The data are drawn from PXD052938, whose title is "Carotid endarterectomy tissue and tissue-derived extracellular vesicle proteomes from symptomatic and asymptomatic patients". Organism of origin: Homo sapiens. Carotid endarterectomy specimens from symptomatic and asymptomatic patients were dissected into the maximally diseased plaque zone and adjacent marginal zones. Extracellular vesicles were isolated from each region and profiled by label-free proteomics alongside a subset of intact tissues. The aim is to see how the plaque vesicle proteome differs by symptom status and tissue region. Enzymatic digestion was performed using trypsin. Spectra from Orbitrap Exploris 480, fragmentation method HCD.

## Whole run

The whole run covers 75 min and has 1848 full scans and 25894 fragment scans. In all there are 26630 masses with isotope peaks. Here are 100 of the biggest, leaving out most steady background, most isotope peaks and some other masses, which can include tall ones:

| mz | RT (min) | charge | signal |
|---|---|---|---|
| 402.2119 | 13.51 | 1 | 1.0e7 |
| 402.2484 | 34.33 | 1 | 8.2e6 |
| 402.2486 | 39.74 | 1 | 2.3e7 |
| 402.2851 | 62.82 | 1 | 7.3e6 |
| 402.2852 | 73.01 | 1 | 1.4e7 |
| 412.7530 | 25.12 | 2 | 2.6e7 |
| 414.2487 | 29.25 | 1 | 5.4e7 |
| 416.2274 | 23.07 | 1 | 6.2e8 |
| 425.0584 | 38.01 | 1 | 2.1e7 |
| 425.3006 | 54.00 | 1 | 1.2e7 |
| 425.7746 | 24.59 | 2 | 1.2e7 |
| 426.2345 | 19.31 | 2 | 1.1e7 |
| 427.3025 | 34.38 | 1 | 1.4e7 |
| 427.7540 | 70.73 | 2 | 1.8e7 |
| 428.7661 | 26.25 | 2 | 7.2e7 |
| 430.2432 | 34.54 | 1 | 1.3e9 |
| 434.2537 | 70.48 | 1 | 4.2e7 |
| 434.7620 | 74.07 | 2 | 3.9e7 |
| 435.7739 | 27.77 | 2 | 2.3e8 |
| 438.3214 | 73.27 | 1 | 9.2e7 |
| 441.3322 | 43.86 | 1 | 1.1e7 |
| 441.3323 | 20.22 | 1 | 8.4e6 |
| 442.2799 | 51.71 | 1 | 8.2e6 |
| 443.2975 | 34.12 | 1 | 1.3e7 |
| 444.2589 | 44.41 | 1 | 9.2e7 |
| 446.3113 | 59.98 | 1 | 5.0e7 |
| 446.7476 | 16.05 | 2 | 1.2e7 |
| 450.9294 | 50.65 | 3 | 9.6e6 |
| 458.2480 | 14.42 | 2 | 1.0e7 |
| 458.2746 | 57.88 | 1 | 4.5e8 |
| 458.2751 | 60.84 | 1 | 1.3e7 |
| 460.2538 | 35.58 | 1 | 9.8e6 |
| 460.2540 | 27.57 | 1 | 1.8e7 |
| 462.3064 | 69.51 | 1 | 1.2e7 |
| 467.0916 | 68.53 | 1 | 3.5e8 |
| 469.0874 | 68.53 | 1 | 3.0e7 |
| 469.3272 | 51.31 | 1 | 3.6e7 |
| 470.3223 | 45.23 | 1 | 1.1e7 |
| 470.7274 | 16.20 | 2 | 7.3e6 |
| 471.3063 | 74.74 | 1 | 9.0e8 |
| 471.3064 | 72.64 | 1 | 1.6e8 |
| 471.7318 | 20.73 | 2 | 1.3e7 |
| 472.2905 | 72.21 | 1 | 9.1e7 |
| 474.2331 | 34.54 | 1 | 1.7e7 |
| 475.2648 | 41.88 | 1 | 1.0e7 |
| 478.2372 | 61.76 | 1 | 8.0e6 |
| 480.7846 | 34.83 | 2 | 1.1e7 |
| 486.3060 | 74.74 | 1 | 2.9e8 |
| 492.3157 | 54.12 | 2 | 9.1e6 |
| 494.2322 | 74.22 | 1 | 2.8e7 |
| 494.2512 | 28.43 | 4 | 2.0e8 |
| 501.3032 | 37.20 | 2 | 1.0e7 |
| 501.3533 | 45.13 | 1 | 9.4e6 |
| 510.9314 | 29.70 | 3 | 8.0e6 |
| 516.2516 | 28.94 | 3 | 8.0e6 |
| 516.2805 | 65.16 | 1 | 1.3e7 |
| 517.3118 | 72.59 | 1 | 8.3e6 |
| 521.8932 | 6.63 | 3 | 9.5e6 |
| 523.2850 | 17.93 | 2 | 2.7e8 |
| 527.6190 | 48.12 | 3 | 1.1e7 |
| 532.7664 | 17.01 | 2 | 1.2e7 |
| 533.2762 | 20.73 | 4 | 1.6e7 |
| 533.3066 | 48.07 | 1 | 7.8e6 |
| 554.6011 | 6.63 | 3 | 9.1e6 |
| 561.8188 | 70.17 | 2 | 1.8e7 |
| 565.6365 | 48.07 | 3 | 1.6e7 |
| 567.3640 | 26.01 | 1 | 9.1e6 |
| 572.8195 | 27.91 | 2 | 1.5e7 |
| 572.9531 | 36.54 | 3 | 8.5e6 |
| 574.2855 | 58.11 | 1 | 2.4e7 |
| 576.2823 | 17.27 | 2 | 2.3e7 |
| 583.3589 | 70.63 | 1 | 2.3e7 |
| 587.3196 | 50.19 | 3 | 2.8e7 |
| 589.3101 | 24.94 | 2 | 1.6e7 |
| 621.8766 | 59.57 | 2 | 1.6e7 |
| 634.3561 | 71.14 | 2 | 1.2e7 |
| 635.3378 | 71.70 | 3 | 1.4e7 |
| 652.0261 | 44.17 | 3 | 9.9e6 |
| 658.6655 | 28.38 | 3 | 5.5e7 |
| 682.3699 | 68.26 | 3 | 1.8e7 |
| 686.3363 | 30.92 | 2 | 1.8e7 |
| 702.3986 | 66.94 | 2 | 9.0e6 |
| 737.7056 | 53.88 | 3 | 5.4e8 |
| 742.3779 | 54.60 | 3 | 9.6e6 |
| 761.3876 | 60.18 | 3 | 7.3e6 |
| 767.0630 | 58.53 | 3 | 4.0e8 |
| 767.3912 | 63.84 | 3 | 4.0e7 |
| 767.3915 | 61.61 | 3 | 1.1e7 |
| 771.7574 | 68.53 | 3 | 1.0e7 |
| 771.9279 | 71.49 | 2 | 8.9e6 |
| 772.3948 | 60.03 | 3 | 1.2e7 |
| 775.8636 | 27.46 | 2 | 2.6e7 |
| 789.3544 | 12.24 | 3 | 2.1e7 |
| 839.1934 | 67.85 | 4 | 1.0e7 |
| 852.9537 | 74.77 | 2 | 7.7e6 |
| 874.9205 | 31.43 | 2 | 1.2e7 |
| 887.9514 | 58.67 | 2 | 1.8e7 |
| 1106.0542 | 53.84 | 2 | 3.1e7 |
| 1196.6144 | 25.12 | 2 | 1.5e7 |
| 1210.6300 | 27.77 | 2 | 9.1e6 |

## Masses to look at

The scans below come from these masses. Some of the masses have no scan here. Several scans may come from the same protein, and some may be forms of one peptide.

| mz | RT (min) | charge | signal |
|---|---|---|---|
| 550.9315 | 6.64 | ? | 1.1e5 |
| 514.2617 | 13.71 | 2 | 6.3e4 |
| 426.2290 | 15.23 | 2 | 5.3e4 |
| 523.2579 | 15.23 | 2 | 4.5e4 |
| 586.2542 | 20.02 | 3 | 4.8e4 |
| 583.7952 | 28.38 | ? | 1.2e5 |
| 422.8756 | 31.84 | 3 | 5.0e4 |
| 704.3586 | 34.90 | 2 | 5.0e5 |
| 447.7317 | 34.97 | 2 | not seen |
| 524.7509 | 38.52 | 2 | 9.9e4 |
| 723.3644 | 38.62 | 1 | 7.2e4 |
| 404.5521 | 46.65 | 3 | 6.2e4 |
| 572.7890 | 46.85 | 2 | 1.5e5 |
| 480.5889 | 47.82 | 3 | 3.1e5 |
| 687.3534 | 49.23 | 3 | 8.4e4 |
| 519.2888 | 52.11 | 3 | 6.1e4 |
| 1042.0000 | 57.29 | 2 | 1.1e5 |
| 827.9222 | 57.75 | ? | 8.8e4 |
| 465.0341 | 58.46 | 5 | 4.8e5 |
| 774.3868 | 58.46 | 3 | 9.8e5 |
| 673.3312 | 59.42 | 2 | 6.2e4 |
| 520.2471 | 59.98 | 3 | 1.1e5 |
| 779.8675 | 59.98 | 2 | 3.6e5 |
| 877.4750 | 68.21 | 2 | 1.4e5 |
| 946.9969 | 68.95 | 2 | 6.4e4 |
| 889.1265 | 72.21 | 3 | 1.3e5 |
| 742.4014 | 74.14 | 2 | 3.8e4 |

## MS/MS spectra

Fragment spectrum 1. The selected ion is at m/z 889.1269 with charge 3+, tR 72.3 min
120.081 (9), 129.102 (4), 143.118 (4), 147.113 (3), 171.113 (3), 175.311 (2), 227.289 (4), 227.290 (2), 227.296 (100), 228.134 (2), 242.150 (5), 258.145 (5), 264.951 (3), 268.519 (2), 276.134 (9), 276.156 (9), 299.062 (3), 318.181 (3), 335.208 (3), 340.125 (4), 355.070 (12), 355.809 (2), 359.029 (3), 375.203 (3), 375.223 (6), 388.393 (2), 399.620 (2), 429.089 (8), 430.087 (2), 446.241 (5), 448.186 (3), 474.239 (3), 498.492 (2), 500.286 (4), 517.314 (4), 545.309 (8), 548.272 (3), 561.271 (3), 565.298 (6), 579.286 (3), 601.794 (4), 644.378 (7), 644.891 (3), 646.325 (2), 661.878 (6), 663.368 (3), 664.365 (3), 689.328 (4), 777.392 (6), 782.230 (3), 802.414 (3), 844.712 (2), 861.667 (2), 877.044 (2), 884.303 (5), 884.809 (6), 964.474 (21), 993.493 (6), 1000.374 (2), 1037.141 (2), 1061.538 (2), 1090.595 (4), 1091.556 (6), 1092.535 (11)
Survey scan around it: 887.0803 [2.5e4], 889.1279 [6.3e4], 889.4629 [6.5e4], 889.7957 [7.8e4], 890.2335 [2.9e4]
Top candidate: GLFQVVSGGM(ox)VLQLQQGDQVW(kyn)VEK
Estimated probability: 0.90
Protein: Complement C1q subcomponent subunit A (C1QA, P02745)
Peaks accounted for:
- imm F, 120.08
- y1-H2O, 129.10
- a2, 143.12
- y1, 147.11
- b2, 171.11
- y2-H2O, 258.15
- y2, 276.16
- b3, 318.18
- int(FQV), 375.20
- y3, 375.22
- b4, 446.24
- a5, 517.31
- b5, 545.31
- y4-NH3, 548.27
- y4, 565.30
- y10-H2O 2+, 601.79
- b6, 644.38
- y5, 664.37
- y8, 964.47
- b11, 1091.56
- y9, 1092.54

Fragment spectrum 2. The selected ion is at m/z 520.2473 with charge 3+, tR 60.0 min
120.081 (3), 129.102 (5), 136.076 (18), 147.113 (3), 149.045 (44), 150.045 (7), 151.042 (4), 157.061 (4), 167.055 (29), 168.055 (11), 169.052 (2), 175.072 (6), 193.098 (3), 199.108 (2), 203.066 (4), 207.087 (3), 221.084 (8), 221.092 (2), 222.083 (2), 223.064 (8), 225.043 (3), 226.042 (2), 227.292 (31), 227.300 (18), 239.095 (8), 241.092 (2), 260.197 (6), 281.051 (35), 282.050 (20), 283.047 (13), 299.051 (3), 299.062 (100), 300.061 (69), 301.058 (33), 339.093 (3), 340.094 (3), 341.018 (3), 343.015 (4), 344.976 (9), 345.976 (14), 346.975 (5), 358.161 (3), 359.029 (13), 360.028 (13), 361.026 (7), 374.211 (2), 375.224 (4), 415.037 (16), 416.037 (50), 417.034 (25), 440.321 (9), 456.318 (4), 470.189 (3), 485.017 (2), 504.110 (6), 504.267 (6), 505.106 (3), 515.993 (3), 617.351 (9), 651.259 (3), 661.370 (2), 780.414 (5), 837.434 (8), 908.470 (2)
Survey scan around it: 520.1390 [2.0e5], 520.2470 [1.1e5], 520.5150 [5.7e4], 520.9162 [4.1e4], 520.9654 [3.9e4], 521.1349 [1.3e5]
Top candidate: SDPTSYAGYIEDLK
Estimated probability: 0.90
Protein: Sodium/potassium-transporting ATPase subunit beta-3 (ATP1B3, P54709)
Peaks accounted for:
- y1-H2O, 129.10
- imm Y, 136.08
- y1, 147.11
- a2, 175.07
- b2, 203.07
- y2, 260.20
- y3, 375.22
- b5-H2O, 470.19
- y4, 504.27
- y5, 617.35
- b6, 651.26
- y6, 780.41
- y7, 837.43
- y8, 908.47

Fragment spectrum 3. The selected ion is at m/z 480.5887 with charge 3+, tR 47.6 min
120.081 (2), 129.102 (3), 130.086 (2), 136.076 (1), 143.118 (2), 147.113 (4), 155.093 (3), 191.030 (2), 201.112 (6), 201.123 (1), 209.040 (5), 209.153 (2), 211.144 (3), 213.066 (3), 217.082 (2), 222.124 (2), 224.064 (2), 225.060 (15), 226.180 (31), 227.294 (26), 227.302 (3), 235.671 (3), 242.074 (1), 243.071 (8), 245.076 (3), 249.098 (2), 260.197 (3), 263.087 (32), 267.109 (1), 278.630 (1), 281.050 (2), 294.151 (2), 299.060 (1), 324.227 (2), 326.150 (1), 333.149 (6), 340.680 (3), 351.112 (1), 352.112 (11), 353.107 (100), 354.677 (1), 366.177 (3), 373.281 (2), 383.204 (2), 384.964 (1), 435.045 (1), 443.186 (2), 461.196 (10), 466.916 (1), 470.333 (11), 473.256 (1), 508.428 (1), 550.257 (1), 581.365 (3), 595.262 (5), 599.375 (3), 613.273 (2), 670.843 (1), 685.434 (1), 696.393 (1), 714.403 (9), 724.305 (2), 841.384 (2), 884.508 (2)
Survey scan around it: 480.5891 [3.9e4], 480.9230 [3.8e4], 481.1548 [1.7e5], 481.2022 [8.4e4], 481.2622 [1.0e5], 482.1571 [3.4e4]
Top candidate: VEHW(kyn)GLDEPLLK
Estimated probability: 0.90
Protein: HLA class II histocompatibility antigen, DR alpha chain (HLA-DRA, P01903) (or a close relative)
Peaks accounted for:
- y1-H2O, 129.10
- y1-NH3, 130.09
- y1, 147.11
- a2, 201.12
- y4 2+, 235.67
- y2, 260.20
- b4 2+, 278.63
- b6-H2O 2+, 354.68
- b3, 366.18
- y3, 373.28
- y4, 470.33
- y5-H2O, 581.37
- b5-H2O, 595.26
- y5, 599.38
- b5, 613.27
- y11 2+, 670.84
- y6-H2O, 696.39
- y6, 714.40
- b7, 841.38
- y8, 884.51

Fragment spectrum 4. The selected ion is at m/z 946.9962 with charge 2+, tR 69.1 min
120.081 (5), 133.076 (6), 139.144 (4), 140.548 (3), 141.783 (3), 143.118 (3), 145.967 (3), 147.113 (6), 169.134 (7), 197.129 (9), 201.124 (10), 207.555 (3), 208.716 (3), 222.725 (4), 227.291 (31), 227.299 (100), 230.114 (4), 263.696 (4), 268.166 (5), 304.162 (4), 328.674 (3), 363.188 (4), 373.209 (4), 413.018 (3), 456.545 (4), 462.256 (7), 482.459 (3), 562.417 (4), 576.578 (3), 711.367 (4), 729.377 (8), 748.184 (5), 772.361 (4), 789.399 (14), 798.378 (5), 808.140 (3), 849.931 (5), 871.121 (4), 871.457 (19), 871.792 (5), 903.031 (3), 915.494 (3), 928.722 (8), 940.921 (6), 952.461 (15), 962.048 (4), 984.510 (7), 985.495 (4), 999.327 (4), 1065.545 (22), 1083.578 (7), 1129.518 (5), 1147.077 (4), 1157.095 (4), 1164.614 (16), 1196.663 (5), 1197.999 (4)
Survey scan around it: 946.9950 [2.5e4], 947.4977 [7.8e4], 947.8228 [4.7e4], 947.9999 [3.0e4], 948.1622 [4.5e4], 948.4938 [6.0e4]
Top candidate: SLGETQLVLYGDVEELK
Estimated probability: 0.90
Protein: Cytoskeleton-associated protein 4 (CKAP4, Q07065)
Peaks accounted for:
- y1, 147.11
- b2, 201.12
- b7-H2O, 711.37
- b7, 729.38
- y7, 789.40
- y8, 952.46
- y9, 1065.55
- y10, 1164.61

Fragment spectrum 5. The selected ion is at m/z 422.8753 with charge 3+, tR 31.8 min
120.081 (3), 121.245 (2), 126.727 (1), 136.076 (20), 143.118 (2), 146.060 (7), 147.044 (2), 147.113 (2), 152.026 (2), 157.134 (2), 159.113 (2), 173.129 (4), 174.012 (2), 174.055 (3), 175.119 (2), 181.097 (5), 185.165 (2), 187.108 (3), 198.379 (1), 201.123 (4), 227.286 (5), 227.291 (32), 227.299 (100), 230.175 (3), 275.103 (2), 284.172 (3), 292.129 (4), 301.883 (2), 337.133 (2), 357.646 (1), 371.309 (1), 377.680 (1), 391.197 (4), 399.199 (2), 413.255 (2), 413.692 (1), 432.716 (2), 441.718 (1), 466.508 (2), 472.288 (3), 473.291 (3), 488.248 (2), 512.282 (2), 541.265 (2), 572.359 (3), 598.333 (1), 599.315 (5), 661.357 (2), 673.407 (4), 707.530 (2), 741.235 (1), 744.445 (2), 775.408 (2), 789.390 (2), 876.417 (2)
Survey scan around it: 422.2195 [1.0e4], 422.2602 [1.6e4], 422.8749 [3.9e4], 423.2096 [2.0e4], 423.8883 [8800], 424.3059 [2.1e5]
Top candidate: YQVSW(kyn)SLDHK
Estimated probability: 0.75
Protein: Translocon-associated protein subunit delta (SSR4, P51571), if the peptide is right
Peaks accounted for:
- imm Y, 136.08
- y1, 147.11
- b2-NH3, 275.10
- y2, 284.17
- b2, 292.13
- b3, 391.20
- y3, 399.20
- y8 2+, 488.25
- y4, 512.28
- y5, 599.32
- y6, 789.39
- y7, 876.42

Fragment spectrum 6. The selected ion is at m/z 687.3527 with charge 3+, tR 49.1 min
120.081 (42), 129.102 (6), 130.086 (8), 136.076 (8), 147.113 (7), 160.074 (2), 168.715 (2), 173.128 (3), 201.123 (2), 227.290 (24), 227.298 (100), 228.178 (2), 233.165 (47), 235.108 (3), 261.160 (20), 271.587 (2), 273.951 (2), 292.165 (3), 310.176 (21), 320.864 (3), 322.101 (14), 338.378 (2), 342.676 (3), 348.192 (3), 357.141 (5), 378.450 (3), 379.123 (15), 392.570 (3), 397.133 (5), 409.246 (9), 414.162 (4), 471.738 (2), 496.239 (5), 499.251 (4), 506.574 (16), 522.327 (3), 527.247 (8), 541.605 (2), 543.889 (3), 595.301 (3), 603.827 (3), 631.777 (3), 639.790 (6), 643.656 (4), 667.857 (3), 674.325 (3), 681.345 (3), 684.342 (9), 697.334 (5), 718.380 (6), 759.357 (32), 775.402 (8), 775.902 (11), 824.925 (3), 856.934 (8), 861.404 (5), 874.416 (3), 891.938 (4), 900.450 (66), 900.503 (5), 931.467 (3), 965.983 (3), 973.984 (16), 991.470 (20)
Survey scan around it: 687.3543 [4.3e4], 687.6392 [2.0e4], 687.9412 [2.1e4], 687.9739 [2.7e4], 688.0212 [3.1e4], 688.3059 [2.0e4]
Top candidate: LFSYNTQGRDNELLVYK
Estimated probability: 0.99
Protein: Serum amyloid P-component (APCS, P02743)
Peaks accounted for:
- imm F, 120.08
- y1-H2O, 129.10
- y1-NH3, 130.09
- imm Y, 136.08
- y1, 147.11
- a2, 233.17
- int(FS), 235.11
- b2, 261.16
- y2-H2O, 292.17
- y2, 310.18
- b3, 348.19
- y3, 409.25
- y4, 522.33
- y10 2+, 603.83
- y11 2+, 667.86
- precursor-H2O 3+, 681.35
- y12 2+, 718.38
- y13 2+, 775.40
- y13 2+ isotope, 775.90
- y14 2+, 856.93
- y15-NH3 2+, 891.94
- y15 2+, 900.45
- y16 2+, 973.98

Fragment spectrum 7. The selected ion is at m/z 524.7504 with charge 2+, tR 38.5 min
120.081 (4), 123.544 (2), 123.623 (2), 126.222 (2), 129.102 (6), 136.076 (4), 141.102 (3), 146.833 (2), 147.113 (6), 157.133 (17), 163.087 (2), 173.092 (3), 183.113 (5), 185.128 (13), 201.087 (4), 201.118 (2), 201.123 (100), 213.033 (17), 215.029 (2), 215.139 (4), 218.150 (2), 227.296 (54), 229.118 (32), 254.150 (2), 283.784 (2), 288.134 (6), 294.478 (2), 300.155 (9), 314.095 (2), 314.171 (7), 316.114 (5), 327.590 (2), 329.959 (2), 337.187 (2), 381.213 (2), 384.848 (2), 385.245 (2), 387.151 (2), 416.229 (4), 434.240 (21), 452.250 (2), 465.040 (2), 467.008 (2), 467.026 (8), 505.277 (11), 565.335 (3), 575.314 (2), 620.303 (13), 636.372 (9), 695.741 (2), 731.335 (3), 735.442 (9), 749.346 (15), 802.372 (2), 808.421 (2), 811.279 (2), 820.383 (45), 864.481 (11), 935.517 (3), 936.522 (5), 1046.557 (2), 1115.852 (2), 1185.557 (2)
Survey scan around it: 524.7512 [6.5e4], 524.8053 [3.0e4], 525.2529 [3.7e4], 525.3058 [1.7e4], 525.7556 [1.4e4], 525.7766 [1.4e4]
Top candidate: DLAEDAPW(kyn)K
Estimated probability: 0.90
Protein: Filamin-A (FLNA, P21333) (or a close relative)
Peaks accounted for:
- y1-H2O, 129.10
- y1, 147.11
- int(LA-CO), 157.13
- int(AE-CO), 173.09
- int(LA), 185.13
- int(AE), 201.09
- a2, 201.12
- b2, 229.12
- int(PW(kyn)), 288.13
- b3, 300.16
- int(LAE), 314.17
- int(AED), 316.11
- y2, 337.19
- int(AEDA), 387.15
- y3-H2O, 416.23
- y3, 434.24
- y4, 505.28
- y5, 620.30
- y6-H2O, 731.34
- y6, 749.35
- y7-H2O, 802.37
- y7, 820.38

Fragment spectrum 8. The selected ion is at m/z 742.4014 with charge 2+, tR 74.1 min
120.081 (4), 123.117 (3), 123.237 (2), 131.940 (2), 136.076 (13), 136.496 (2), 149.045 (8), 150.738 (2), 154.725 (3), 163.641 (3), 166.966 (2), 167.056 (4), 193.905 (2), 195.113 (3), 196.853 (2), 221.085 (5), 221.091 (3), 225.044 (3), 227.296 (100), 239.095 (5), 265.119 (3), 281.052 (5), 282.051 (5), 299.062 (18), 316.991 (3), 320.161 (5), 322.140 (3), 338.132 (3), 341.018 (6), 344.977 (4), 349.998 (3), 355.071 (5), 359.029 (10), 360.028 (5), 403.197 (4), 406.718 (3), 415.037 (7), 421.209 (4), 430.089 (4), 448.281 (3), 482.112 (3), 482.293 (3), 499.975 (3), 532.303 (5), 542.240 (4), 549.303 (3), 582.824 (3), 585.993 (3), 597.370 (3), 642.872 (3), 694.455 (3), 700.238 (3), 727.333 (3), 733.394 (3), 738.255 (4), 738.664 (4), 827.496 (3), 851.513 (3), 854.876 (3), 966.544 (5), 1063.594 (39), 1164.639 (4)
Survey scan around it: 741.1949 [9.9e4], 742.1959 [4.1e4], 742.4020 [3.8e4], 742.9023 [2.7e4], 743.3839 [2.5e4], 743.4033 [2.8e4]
Top candidate: VGYTPDW(kyn)IFLLR
Estimated probability: 0.35
Protein: Clathrin heavy chain 1 (CLTC, Q00610) (or a close relative), if the peptide is right
Peaks accounted for:
- imm F, 120.08
- imm Y, 136.08
- b3, 320.16
- int(GYT), 322.14
- b4-H2O, 403.20
- b4, 421.21
- y8 2+, 532.30
- y9 2+, 582.82
- precursor-H2O 2+, 733.39
- y6, 851.51
- y7, 966.54
- y8, 1063.59
- y9, 1164.64

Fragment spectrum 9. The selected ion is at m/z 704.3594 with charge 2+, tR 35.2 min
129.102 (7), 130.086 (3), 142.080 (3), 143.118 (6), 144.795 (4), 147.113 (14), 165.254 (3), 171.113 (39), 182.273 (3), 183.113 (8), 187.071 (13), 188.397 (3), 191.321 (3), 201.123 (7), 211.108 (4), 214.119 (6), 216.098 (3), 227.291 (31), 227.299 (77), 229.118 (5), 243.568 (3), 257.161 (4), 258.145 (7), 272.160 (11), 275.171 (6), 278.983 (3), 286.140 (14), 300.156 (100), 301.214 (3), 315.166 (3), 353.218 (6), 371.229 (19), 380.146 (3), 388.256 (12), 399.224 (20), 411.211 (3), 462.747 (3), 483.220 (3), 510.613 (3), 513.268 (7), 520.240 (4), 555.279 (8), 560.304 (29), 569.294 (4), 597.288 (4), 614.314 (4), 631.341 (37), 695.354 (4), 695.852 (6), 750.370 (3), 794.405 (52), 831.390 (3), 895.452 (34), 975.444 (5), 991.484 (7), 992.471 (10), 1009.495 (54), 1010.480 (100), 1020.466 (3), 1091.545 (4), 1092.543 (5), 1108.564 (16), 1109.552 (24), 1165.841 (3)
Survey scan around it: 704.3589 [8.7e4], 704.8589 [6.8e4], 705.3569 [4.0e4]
Top candidate: LGEVNTYAGDLQK
Estimated probability: 0.99
Protein: Apolipoprotein A-IV (APOA4, P06727)
Peaks accounted for:
- y1-H2O, 129.10
- y1-NH3, 130.09
- a2, 143.12
- y1, 147.11
- b2, 171.11
- int(GE), 187.07
- int(EV-CO), 201.12
- int(EV-H2O), 211.11
- int(VN), 214.12
- int(NT), 216.10
- int(EV), 229.12
- y2-H2O, 257.16
- y2-NH3, 258.15
- a3, 272.16
- y2, 275.17
- int(GEV), 286.14
- b3, 300.16
- int(VNT), 315.17
- y3-NH3, 371.23
- y3, 388.26
- b4, 399.22
- b5, 513.27
- y5, 560.30
- b6-NH3, 597.29
- b6, 614.31
- y6, 631.34
- precursor-H2O 2+, 695.35
- precursor-NH3 2+, 695.85
- y7, 794.41
- b8-NH3, 831.39
- y8, 895.45
- y9-H2O, 991.48
- y9-NH3, 992.47
- y9, 1009.50
- b10, 1020.47
- y10-NH3, 1091.55
- y10-NH3 isotope, 1092.54
- y10, 1108.56

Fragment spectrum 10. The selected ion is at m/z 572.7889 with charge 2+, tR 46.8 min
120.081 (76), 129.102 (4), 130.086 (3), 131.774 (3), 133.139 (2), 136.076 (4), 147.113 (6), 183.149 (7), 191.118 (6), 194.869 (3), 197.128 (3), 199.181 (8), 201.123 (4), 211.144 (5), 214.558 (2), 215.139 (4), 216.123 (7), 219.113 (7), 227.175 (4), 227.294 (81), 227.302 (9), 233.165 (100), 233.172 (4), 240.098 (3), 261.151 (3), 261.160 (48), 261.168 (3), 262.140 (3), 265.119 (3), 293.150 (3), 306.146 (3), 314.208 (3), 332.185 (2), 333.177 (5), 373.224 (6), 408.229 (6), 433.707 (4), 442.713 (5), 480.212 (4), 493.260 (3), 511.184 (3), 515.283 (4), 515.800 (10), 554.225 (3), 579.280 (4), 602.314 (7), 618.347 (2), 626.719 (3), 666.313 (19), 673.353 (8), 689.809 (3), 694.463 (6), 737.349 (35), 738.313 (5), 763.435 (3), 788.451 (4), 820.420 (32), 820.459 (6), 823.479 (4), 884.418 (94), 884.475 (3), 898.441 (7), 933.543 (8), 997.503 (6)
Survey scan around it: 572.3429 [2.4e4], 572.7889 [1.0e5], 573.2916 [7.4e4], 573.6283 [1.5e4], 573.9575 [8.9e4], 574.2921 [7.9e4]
Top candidate: FLFASVM(ox)ADK
Estimated probability: 0.99
Protein: Sortilin (SORT1, Q99523)
Peaks accounted for:
- imm F, 120.08
- y1-H2O, 129.10
- y1-NH3, 130.09
- y1, 147.11
- int(FA-CO), 191.12
- int(FA), 219.11
- a2, 233.17
- b2, 261.16
- y2, 262.14
- int(FAS), 306.15
- y3, 333.18
- b3, 408.23
- y8-H2O 2+, 433.71
- y8 2+, 442.71
- y4, 480.21
- y5-CH4SO, 515.28
- y5, 579.28
- y6-CH4SO, 602.31
- y6, 666.31
- y7-CH4SO, 673.35
- y7, 737.35
- y8-CH4SO, 820.42
- y8, 884.42
- y9, 997.50

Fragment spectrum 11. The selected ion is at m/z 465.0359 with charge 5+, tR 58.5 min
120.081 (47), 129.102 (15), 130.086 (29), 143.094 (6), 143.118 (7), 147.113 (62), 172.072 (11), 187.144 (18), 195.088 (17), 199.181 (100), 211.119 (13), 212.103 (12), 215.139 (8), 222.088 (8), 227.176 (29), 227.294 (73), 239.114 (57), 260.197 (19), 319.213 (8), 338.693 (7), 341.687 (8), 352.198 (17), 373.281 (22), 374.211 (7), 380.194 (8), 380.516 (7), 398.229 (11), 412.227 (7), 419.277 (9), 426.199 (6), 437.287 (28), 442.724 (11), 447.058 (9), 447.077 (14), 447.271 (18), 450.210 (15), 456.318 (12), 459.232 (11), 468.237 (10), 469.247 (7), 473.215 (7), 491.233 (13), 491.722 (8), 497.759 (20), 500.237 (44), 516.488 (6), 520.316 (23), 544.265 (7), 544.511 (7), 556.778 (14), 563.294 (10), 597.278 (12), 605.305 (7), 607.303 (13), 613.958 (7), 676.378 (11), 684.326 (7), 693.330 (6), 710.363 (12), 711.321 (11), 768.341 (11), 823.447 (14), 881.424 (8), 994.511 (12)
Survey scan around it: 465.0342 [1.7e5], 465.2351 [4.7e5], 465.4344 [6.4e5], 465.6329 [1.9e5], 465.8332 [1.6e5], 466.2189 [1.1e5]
Top candidate: IITHPNFNGNTLDNDIM(ox)LIK plus a sodium ion in place of a proton (+21.982 Da), site not determined
Estimated probability: 0.90
Protein: Trypsin (P00761, Sus scrofa), a common contaminant
Peaks accounted for:
- imm F, 120.08
- y1-H2O, 129.10
- y1-NH3, 130.09
- y1, 147.11
- int(NG), 172.07
- y3 2+, 187.14
- a2, 199.18
- int(TH-CO), 211.12
- int(PN), 212.10
- int(IT), 215.14
- b2, 227.18
- int(TH), 239.11
- y2, 260.20
- b6 2+, 338.69
- int(ITH), 352.20
- y3, 373.28
- int(IM(ox)L), 374.21
- b7 2+, 412.23
- b4-H2O, 447.27
- int(THPN), 450.21
- y4-CH4SO, 456.32
- b8 2+, 469.25
- int(PNFN), 473.22
- y8-H2O 2+, 491.23
- b9 2+, 497.76
- y4, 520.32
- b11 2+, 605.31
- y10 2+, 607.30
- b6, 676.38
- y12-NH3 2+, 684.33
- b7, 823.45
- b9, 994.51

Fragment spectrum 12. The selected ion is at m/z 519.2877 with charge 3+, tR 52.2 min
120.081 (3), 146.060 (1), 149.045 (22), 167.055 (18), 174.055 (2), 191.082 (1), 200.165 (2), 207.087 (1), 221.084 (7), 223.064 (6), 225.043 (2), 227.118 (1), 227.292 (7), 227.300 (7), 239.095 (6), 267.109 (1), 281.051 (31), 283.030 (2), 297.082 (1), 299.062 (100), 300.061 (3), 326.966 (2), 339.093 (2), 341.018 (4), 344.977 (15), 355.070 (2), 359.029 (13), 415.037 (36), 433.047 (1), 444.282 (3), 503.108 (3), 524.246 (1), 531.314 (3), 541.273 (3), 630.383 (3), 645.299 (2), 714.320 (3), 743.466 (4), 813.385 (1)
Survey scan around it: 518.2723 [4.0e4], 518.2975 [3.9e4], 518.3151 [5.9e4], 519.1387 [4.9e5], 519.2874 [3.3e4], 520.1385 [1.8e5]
Top candidate: HEVTGW(kyn)VLVSPLSK
Estimated probability: 0.40
Protein: Insulin-like growth factor-binding protein 7 (IGFBP7, Q16270), if the peptide is right
Peaks accounted for:
- b2, 267.11
- y4, 444.28
- b5, 524.25
- y5, 531.31
- y6, 630.38
- b6, 714.32
- y7, 743.47
- b7, 813.39

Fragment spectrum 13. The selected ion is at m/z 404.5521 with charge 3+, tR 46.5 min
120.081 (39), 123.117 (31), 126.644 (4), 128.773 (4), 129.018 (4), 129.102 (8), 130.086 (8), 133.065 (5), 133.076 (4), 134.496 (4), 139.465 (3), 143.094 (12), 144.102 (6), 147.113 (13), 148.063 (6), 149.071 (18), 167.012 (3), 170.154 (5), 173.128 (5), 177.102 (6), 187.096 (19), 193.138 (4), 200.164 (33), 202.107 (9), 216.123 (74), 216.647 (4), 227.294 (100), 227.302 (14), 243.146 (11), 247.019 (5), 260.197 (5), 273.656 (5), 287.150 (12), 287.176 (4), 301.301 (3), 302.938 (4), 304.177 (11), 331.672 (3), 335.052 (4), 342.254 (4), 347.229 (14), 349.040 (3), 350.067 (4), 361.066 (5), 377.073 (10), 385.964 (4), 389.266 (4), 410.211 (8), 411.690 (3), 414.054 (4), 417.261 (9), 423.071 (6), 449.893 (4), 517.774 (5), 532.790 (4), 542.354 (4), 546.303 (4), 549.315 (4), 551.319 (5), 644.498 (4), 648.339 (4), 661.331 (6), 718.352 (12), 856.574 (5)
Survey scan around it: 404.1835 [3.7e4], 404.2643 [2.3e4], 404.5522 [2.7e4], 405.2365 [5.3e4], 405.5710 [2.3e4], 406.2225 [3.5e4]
Top candidate: FRIEDGFSLK
Estimated probability: 0.99
Protein: Antithrombin-III (SERPINC1, P01008)
Peaks accounted for:
- imm F, 120.08
- y1-H2O, 129.10
- y1-NH3, 130.09
- y1, 147.11
- y2, 260.20
- b4 2+, 273.66
- b2-NH3, 287.15
- b2, 304.18
- y3, 347.23
- a3, 389.27
- b3, 417.26
- y9 2+, 532.79
- b4, 546.30
- y5, 551.32
- y6-H2O, 648.34
- b5, 661.33
- b6, 718.35

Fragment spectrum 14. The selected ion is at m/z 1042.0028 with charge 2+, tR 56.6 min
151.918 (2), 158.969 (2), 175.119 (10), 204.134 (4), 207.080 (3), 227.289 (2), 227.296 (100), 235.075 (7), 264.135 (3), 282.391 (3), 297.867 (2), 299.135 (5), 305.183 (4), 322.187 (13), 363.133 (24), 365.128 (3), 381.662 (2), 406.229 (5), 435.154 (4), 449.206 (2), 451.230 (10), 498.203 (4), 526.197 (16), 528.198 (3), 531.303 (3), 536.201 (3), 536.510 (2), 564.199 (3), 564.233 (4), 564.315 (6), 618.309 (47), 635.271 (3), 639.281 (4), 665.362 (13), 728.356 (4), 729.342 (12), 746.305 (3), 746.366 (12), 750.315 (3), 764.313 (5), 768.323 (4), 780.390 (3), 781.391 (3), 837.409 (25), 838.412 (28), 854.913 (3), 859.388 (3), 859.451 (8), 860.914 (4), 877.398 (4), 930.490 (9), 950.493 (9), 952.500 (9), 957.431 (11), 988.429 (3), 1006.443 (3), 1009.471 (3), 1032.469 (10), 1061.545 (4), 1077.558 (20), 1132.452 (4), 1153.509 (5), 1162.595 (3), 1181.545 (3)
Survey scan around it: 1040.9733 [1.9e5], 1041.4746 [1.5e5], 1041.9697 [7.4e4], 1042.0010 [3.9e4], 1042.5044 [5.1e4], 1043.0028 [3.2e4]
Top candidate: VTTM(ox)DAELEFAIQPN(deam)TTGK
Estimated probability: 0.98
Protein: Moesin (MSN, P26038) (or a close relative)
Peaks accounted for:
- y2, 204.13
- y3, 305.18
- y4, 406.23
- int(TM(ox)DA), 435.15
- b4, 449.21
- b5, 564.23
- y6, 618.31
- b6, 635.27
- y7-H2O, 728.36
- y7-NH3, 729.34
- b7-H2O, 746.31
- y7, 746.37
- b7, 764.31
- b8-H2O, 859.39
- y8, 859.45
- b8, 877.40
- y9, 930.49
- b9-H2O, 988.43
- b9, 1006.44
- y10, 1077.56
- b10, 1153.51

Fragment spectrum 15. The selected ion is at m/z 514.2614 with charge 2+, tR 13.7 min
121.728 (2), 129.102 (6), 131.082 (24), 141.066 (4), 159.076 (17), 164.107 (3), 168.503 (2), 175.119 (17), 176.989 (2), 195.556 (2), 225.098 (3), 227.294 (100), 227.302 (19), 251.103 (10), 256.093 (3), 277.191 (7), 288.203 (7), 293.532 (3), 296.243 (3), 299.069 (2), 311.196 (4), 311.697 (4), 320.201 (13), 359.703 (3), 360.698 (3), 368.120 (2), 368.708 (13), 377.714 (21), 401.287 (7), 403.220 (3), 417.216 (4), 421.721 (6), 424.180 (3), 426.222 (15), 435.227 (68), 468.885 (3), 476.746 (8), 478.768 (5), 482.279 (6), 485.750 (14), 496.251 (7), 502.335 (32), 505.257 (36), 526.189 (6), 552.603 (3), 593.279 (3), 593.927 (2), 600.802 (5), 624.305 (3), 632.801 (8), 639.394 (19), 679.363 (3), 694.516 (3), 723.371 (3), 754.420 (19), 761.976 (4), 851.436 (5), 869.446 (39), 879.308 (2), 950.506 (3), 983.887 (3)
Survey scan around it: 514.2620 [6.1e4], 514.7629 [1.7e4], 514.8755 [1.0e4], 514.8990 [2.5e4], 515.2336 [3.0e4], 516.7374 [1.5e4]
Top candidate: GTDDHTLIR
Estimated probability: 0.99
Protein: Annexin A5 (ANXA5, P08758)
Peaks accounted for:
- a2, 131.08
- b2-H2O, 141.07
- b2, 159.08
- y1, 175.12
- b3-H2O, 256.09
- y2, 288.20
- y5-H2O 2+, 311.20
- y5 2+, 320.20
- int(DDH), 368.12
- y6-H2O 2+, 368.71
- y6 2+, 377.71
- y3, 401.29
- y7-H2O 2+, 426.22
- y7 2+, 435.23
- y8-H2O 2+, 476.75
- y8 2+, 485.75
- y4, 502.34
- precursor-H2O 2+, 505.26
- b5, 526.19
- y5, 639.39
- y6, 754.42
- y7-H2O, 851.44
- y7, 869.45

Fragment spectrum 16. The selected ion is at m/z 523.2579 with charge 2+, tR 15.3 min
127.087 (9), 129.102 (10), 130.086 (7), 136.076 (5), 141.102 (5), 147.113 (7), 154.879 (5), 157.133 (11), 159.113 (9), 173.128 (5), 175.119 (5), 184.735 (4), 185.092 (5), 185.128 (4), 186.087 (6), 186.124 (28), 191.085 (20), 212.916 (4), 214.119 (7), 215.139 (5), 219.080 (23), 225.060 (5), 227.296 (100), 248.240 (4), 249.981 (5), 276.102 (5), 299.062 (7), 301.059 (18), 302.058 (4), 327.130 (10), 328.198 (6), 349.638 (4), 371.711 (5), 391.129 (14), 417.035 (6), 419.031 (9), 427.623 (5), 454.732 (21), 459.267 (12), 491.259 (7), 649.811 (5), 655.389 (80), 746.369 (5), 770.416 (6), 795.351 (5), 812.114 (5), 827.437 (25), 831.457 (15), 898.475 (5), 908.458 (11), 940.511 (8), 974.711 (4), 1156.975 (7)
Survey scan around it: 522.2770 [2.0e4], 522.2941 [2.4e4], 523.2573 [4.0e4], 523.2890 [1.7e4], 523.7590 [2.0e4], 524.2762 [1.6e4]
Top candidate: M(ox)AGDPVANVR
Estimated probability: 0.99
Protein: Serine/threonine-protein phosphatase 2A 65 kDa regulatory subunit A alpha isoform (PPP2R1A, P30153)
Peaks accounted for:
- y1, 175.12
- a2, 191.09
- b2, 219.08
- b3, 276.10
- b4-CH4SO, 327.13
- y6 2+, 328.20
- b4, 391.13
- y4, 459.27
- precursor-CH4SO 2+, 491.26
- y6, 655.39
- y7, 770.42
- y8, 827.44
- y9, 898.48

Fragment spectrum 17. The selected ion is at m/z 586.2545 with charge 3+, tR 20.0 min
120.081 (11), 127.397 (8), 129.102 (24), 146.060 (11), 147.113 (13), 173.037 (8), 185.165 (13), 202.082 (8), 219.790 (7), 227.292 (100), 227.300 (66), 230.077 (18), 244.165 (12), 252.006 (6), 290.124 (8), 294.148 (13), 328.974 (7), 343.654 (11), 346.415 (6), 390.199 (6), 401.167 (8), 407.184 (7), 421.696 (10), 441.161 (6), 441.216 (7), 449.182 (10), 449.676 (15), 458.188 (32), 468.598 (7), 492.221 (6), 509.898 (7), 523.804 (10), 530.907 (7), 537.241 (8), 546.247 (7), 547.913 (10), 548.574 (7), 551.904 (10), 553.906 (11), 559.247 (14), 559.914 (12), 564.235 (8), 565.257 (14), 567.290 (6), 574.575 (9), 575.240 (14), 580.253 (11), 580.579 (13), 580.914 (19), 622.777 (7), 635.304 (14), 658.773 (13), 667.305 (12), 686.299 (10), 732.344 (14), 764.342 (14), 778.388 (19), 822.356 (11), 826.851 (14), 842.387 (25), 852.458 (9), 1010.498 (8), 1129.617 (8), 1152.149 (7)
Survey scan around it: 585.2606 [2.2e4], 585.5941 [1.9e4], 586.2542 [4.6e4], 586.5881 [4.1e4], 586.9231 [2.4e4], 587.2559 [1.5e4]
Top candidate: NDGHYRGDPNW(kyn)FM(ox)K
Estimated probability: 0.40
Protein: Transgelin (TAGLN, Q01995), if the peptide is right
Peaks accounted for:
- imm F, 120.08
- y1-H2O, 129.10
- y1, 147.11
- a2, 202.08
- b2, 230.08
- y2, 294.15
- y6 2+, 421.70
- y3, 441.22
- b8-H2O 2+, 449.18
- b8-NH3 2+, 449.68
- b8 2+, 458.19
- int(YRGD), 492.22
- y12 3+, 509.90
- y4-CH4SO, 567.29
- precursor-H2O 3+, 580.25
- precursor-NH3 3+, 580.58
- precursor-NH3 3+ isotope, 580.91
- y10-CH4SO 2+, 635.30
- b11 2+, 658.77
- y10 2+, 667.31
- y12-CH4SO 2+, 732.34
- y12 2+, 764.34
- y6-CH4SO, 778.39
- y6, 842.39

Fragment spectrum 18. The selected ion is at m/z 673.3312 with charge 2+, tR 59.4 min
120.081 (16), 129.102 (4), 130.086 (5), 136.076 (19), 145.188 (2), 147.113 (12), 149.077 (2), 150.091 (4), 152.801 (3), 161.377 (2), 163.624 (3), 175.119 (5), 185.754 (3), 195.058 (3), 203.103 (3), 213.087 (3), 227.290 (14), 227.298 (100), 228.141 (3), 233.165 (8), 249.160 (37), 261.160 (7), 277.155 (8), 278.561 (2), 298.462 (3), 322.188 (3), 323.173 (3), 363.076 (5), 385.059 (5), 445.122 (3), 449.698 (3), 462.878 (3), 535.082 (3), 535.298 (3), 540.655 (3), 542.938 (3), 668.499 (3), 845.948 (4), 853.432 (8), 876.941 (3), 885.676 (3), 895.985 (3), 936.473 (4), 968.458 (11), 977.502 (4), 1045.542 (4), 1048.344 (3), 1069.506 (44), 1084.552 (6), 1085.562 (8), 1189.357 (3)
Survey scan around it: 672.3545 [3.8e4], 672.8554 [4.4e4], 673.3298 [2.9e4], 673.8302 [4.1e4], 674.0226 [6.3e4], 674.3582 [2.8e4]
Top candidate: YITDW(kyn)QNVFR
Estimated probability: 0.90
Protein: Programmed cell death protein 6 (PDCD6, O75340)
Peaks accounted for:
- imm F, 120.08
- imm Y, 136.08
- y1, 175.12
- a2, 249.16
- b2, 277.16
- y2, 322.19
- y4, 535.30
- y6, 853.43
- y7, 968.46
- y8, 1069.51

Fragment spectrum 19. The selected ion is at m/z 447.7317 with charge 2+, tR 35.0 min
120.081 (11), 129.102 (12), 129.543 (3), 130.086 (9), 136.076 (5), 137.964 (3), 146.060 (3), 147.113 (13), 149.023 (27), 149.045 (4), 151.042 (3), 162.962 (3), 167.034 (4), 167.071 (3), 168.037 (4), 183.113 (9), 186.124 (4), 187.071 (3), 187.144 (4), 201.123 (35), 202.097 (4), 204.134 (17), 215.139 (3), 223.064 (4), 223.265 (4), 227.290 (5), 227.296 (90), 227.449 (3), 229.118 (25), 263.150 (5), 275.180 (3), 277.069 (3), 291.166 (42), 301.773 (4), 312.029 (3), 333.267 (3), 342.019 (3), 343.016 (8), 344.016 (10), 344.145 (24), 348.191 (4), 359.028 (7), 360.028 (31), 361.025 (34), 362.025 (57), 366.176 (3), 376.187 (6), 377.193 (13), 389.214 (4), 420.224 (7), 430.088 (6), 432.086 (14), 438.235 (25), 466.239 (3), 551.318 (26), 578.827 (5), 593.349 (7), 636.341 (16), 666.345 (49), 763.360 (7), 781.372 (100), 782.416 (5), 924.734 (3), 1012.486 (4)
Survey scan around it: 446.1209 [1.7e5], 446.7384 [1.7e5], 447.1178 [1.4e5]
Top candidate: IDDLFSGK
Estimated probability: 0.99
Protein: CD81 antigen (CD81, P60033)
Peaks accounted for:
- imm F, 120.08
- y1-H2O, 129.10
- y1-NH3, 130.09
- y1, 147.11
- y2-H2O, 186.12
- a2, 201.12
- y2, 204.13
- b2, 229.12
- y3, 291.17
- b3, 344.15
- int(LFS), 348.19
- int(DLF), 376.19
- y4-H2O, 420.22
- y4, 438.24
- y5, 551.32
- y6, 666.35
- y7-H2O, 763.36
- y7, 781.37

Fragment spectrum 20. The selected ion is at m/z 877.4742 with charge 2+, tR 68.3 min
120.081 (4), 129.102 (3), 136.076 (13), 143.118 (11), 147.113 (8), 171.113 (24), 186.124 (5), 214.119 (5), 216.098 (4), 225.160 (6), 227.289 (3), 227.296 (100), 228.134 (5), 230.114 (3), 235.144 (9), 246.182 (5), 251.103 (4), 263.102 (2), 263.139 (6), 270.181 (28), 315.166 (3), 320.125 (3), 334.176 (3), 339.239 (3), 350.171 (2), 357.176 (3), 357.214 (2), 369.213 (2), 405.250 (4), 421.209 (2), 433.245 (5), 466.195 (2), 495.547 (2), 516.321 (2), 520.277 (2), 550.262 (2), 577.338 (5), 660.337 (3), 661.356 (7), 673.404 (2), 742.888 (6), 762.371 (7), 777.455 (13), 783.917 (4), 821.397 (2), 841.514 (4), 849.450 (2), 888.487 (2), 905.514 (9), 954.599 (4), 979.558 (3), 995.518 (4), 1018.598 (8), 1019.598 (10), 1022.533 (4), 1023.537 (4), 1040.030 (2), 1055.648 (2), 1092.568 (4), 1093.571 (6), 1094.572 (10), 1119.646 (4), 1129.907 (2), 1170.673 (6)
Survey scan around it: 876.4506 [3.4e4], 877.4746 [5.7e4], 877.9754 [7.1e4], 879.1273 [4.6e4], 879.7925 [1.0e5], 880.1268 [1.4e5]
Top candidate: AVVYSN(deam)TIQSIM(ox)AIVK
Estimated probability: 0.99
Protein: Guanine nucleotide-binding protein G(i) subunit alpha-2 (GNAI2, P04899)
Peaks accounted for:
- y1-H2O, 129.10
- imm Y, 136.08
- a2, 143.12
- y1, 147.11
- b2, 171.11
- y2, 246.18
- b3, 270.18
- int(VYS), 350.17
- a4, 405.25
- b4, 433.25
- b5, 520.28
- y5, 577.34
- y12 2+, 661.36
- y13 2+, 742.89
- y7, 777.46
- y8-CH4SO, 841.51
- y8-NH3, 888.49
- y8, 905.51
- y9-CH4SO, 954.60
- y9, 1018.60
- y9 isotope, 1019.60
- y10-CH4SO, 1055.65
- y10, 1119.65
- y11-CH4SO, 1170.67

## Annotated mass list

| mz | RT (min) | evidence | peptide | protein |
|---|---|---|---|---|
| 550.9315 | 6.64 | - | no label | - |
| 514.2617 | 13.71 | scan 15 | GTDDHTLIR | ANXA5 |
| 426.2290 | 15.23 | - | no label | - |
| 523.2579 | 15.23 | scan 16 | M(ox)AGDPVANVR | PPP2R1A |
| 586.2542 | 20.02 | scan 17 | NDGHYRGDPNW(kyn)FM(ox)K (only a guess) | TAGLN, if the peptide is right |
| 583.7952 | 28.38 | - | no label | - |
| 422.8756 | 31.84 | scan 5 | YQVSW(kyn)SLDHK (uncertain) | SSR4, if the peptide is right |
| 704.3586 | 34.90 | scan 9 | LGEVNTYAGDLQK | APOA4 |
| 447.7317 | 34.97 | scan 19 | IDDLFSGK | CD81 |
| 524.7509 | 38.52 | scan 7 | DLAEDAPW(kyn)K | FLNA (or a close relative) |
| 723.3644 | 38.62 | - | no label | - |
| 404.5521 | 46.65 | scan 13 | FRIEDGFSLK | SERPINC1 |
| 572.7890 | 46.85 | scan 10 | FLFASVM(ox)ADK | SORT1 |
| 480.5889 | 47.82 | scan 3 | VEHW(kyn)GLDEPLLK | HLA-DRA (or a close relative) |
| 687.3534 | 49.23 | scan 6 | LFSYNTQGRDNELLVYK | APCS |
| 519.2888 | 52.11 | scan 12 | HEVTGW(kyn)VLVSPLSK (only a guess) | IGFBP7, if the peptide is right |
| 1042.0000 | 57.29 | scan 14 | VTTM(ox)DAELEFAIQPN(deam)TTGK | MSN (or a close relative) |
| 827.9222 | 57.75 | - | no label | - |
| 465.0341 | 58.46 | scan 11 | IITHPNFNGNTLDNDIM(ox)LIK with a sodium ion in place of a proton (+21.982 Da) (unlocalised) | Trypsin (P00761) of Sus scrofa, a contaminant |
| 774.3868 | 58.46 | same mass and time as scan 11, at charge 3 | IITHPNFNGNTLDNDIM(ox)LIK + a sodium ion in place of a proton (+21.982 Da) (site open) | Trypsin (P00761) of Sus scrofa, a contaminant |
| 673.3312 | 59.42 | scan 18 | YITDW(kyn)QNVFR | PDCD6 |
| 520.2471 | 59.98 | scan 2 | SDPTSYAGYIEDLK | ATP1B3 |
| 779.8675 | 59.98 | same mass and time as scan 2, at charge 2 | SDPTSYAGYIEDLK | ATP1B3 |
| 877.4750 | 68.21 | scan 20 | AVVYSN(deam)TIQSIM(ox)AIVK | GNAI2 |
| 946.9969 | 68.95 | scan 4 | SLGETQLVLYGDVEELK | CKAP4 |
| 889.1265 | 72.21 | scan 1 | GLFQVVSGGM(ox)VLQLQQGDQVW(kyn)VEK | C1QA |
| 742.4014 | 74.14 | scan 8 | VGYTPDW(kyn)IFLLR (only a guess) | CLTC (or a close relative), if the peptide is right |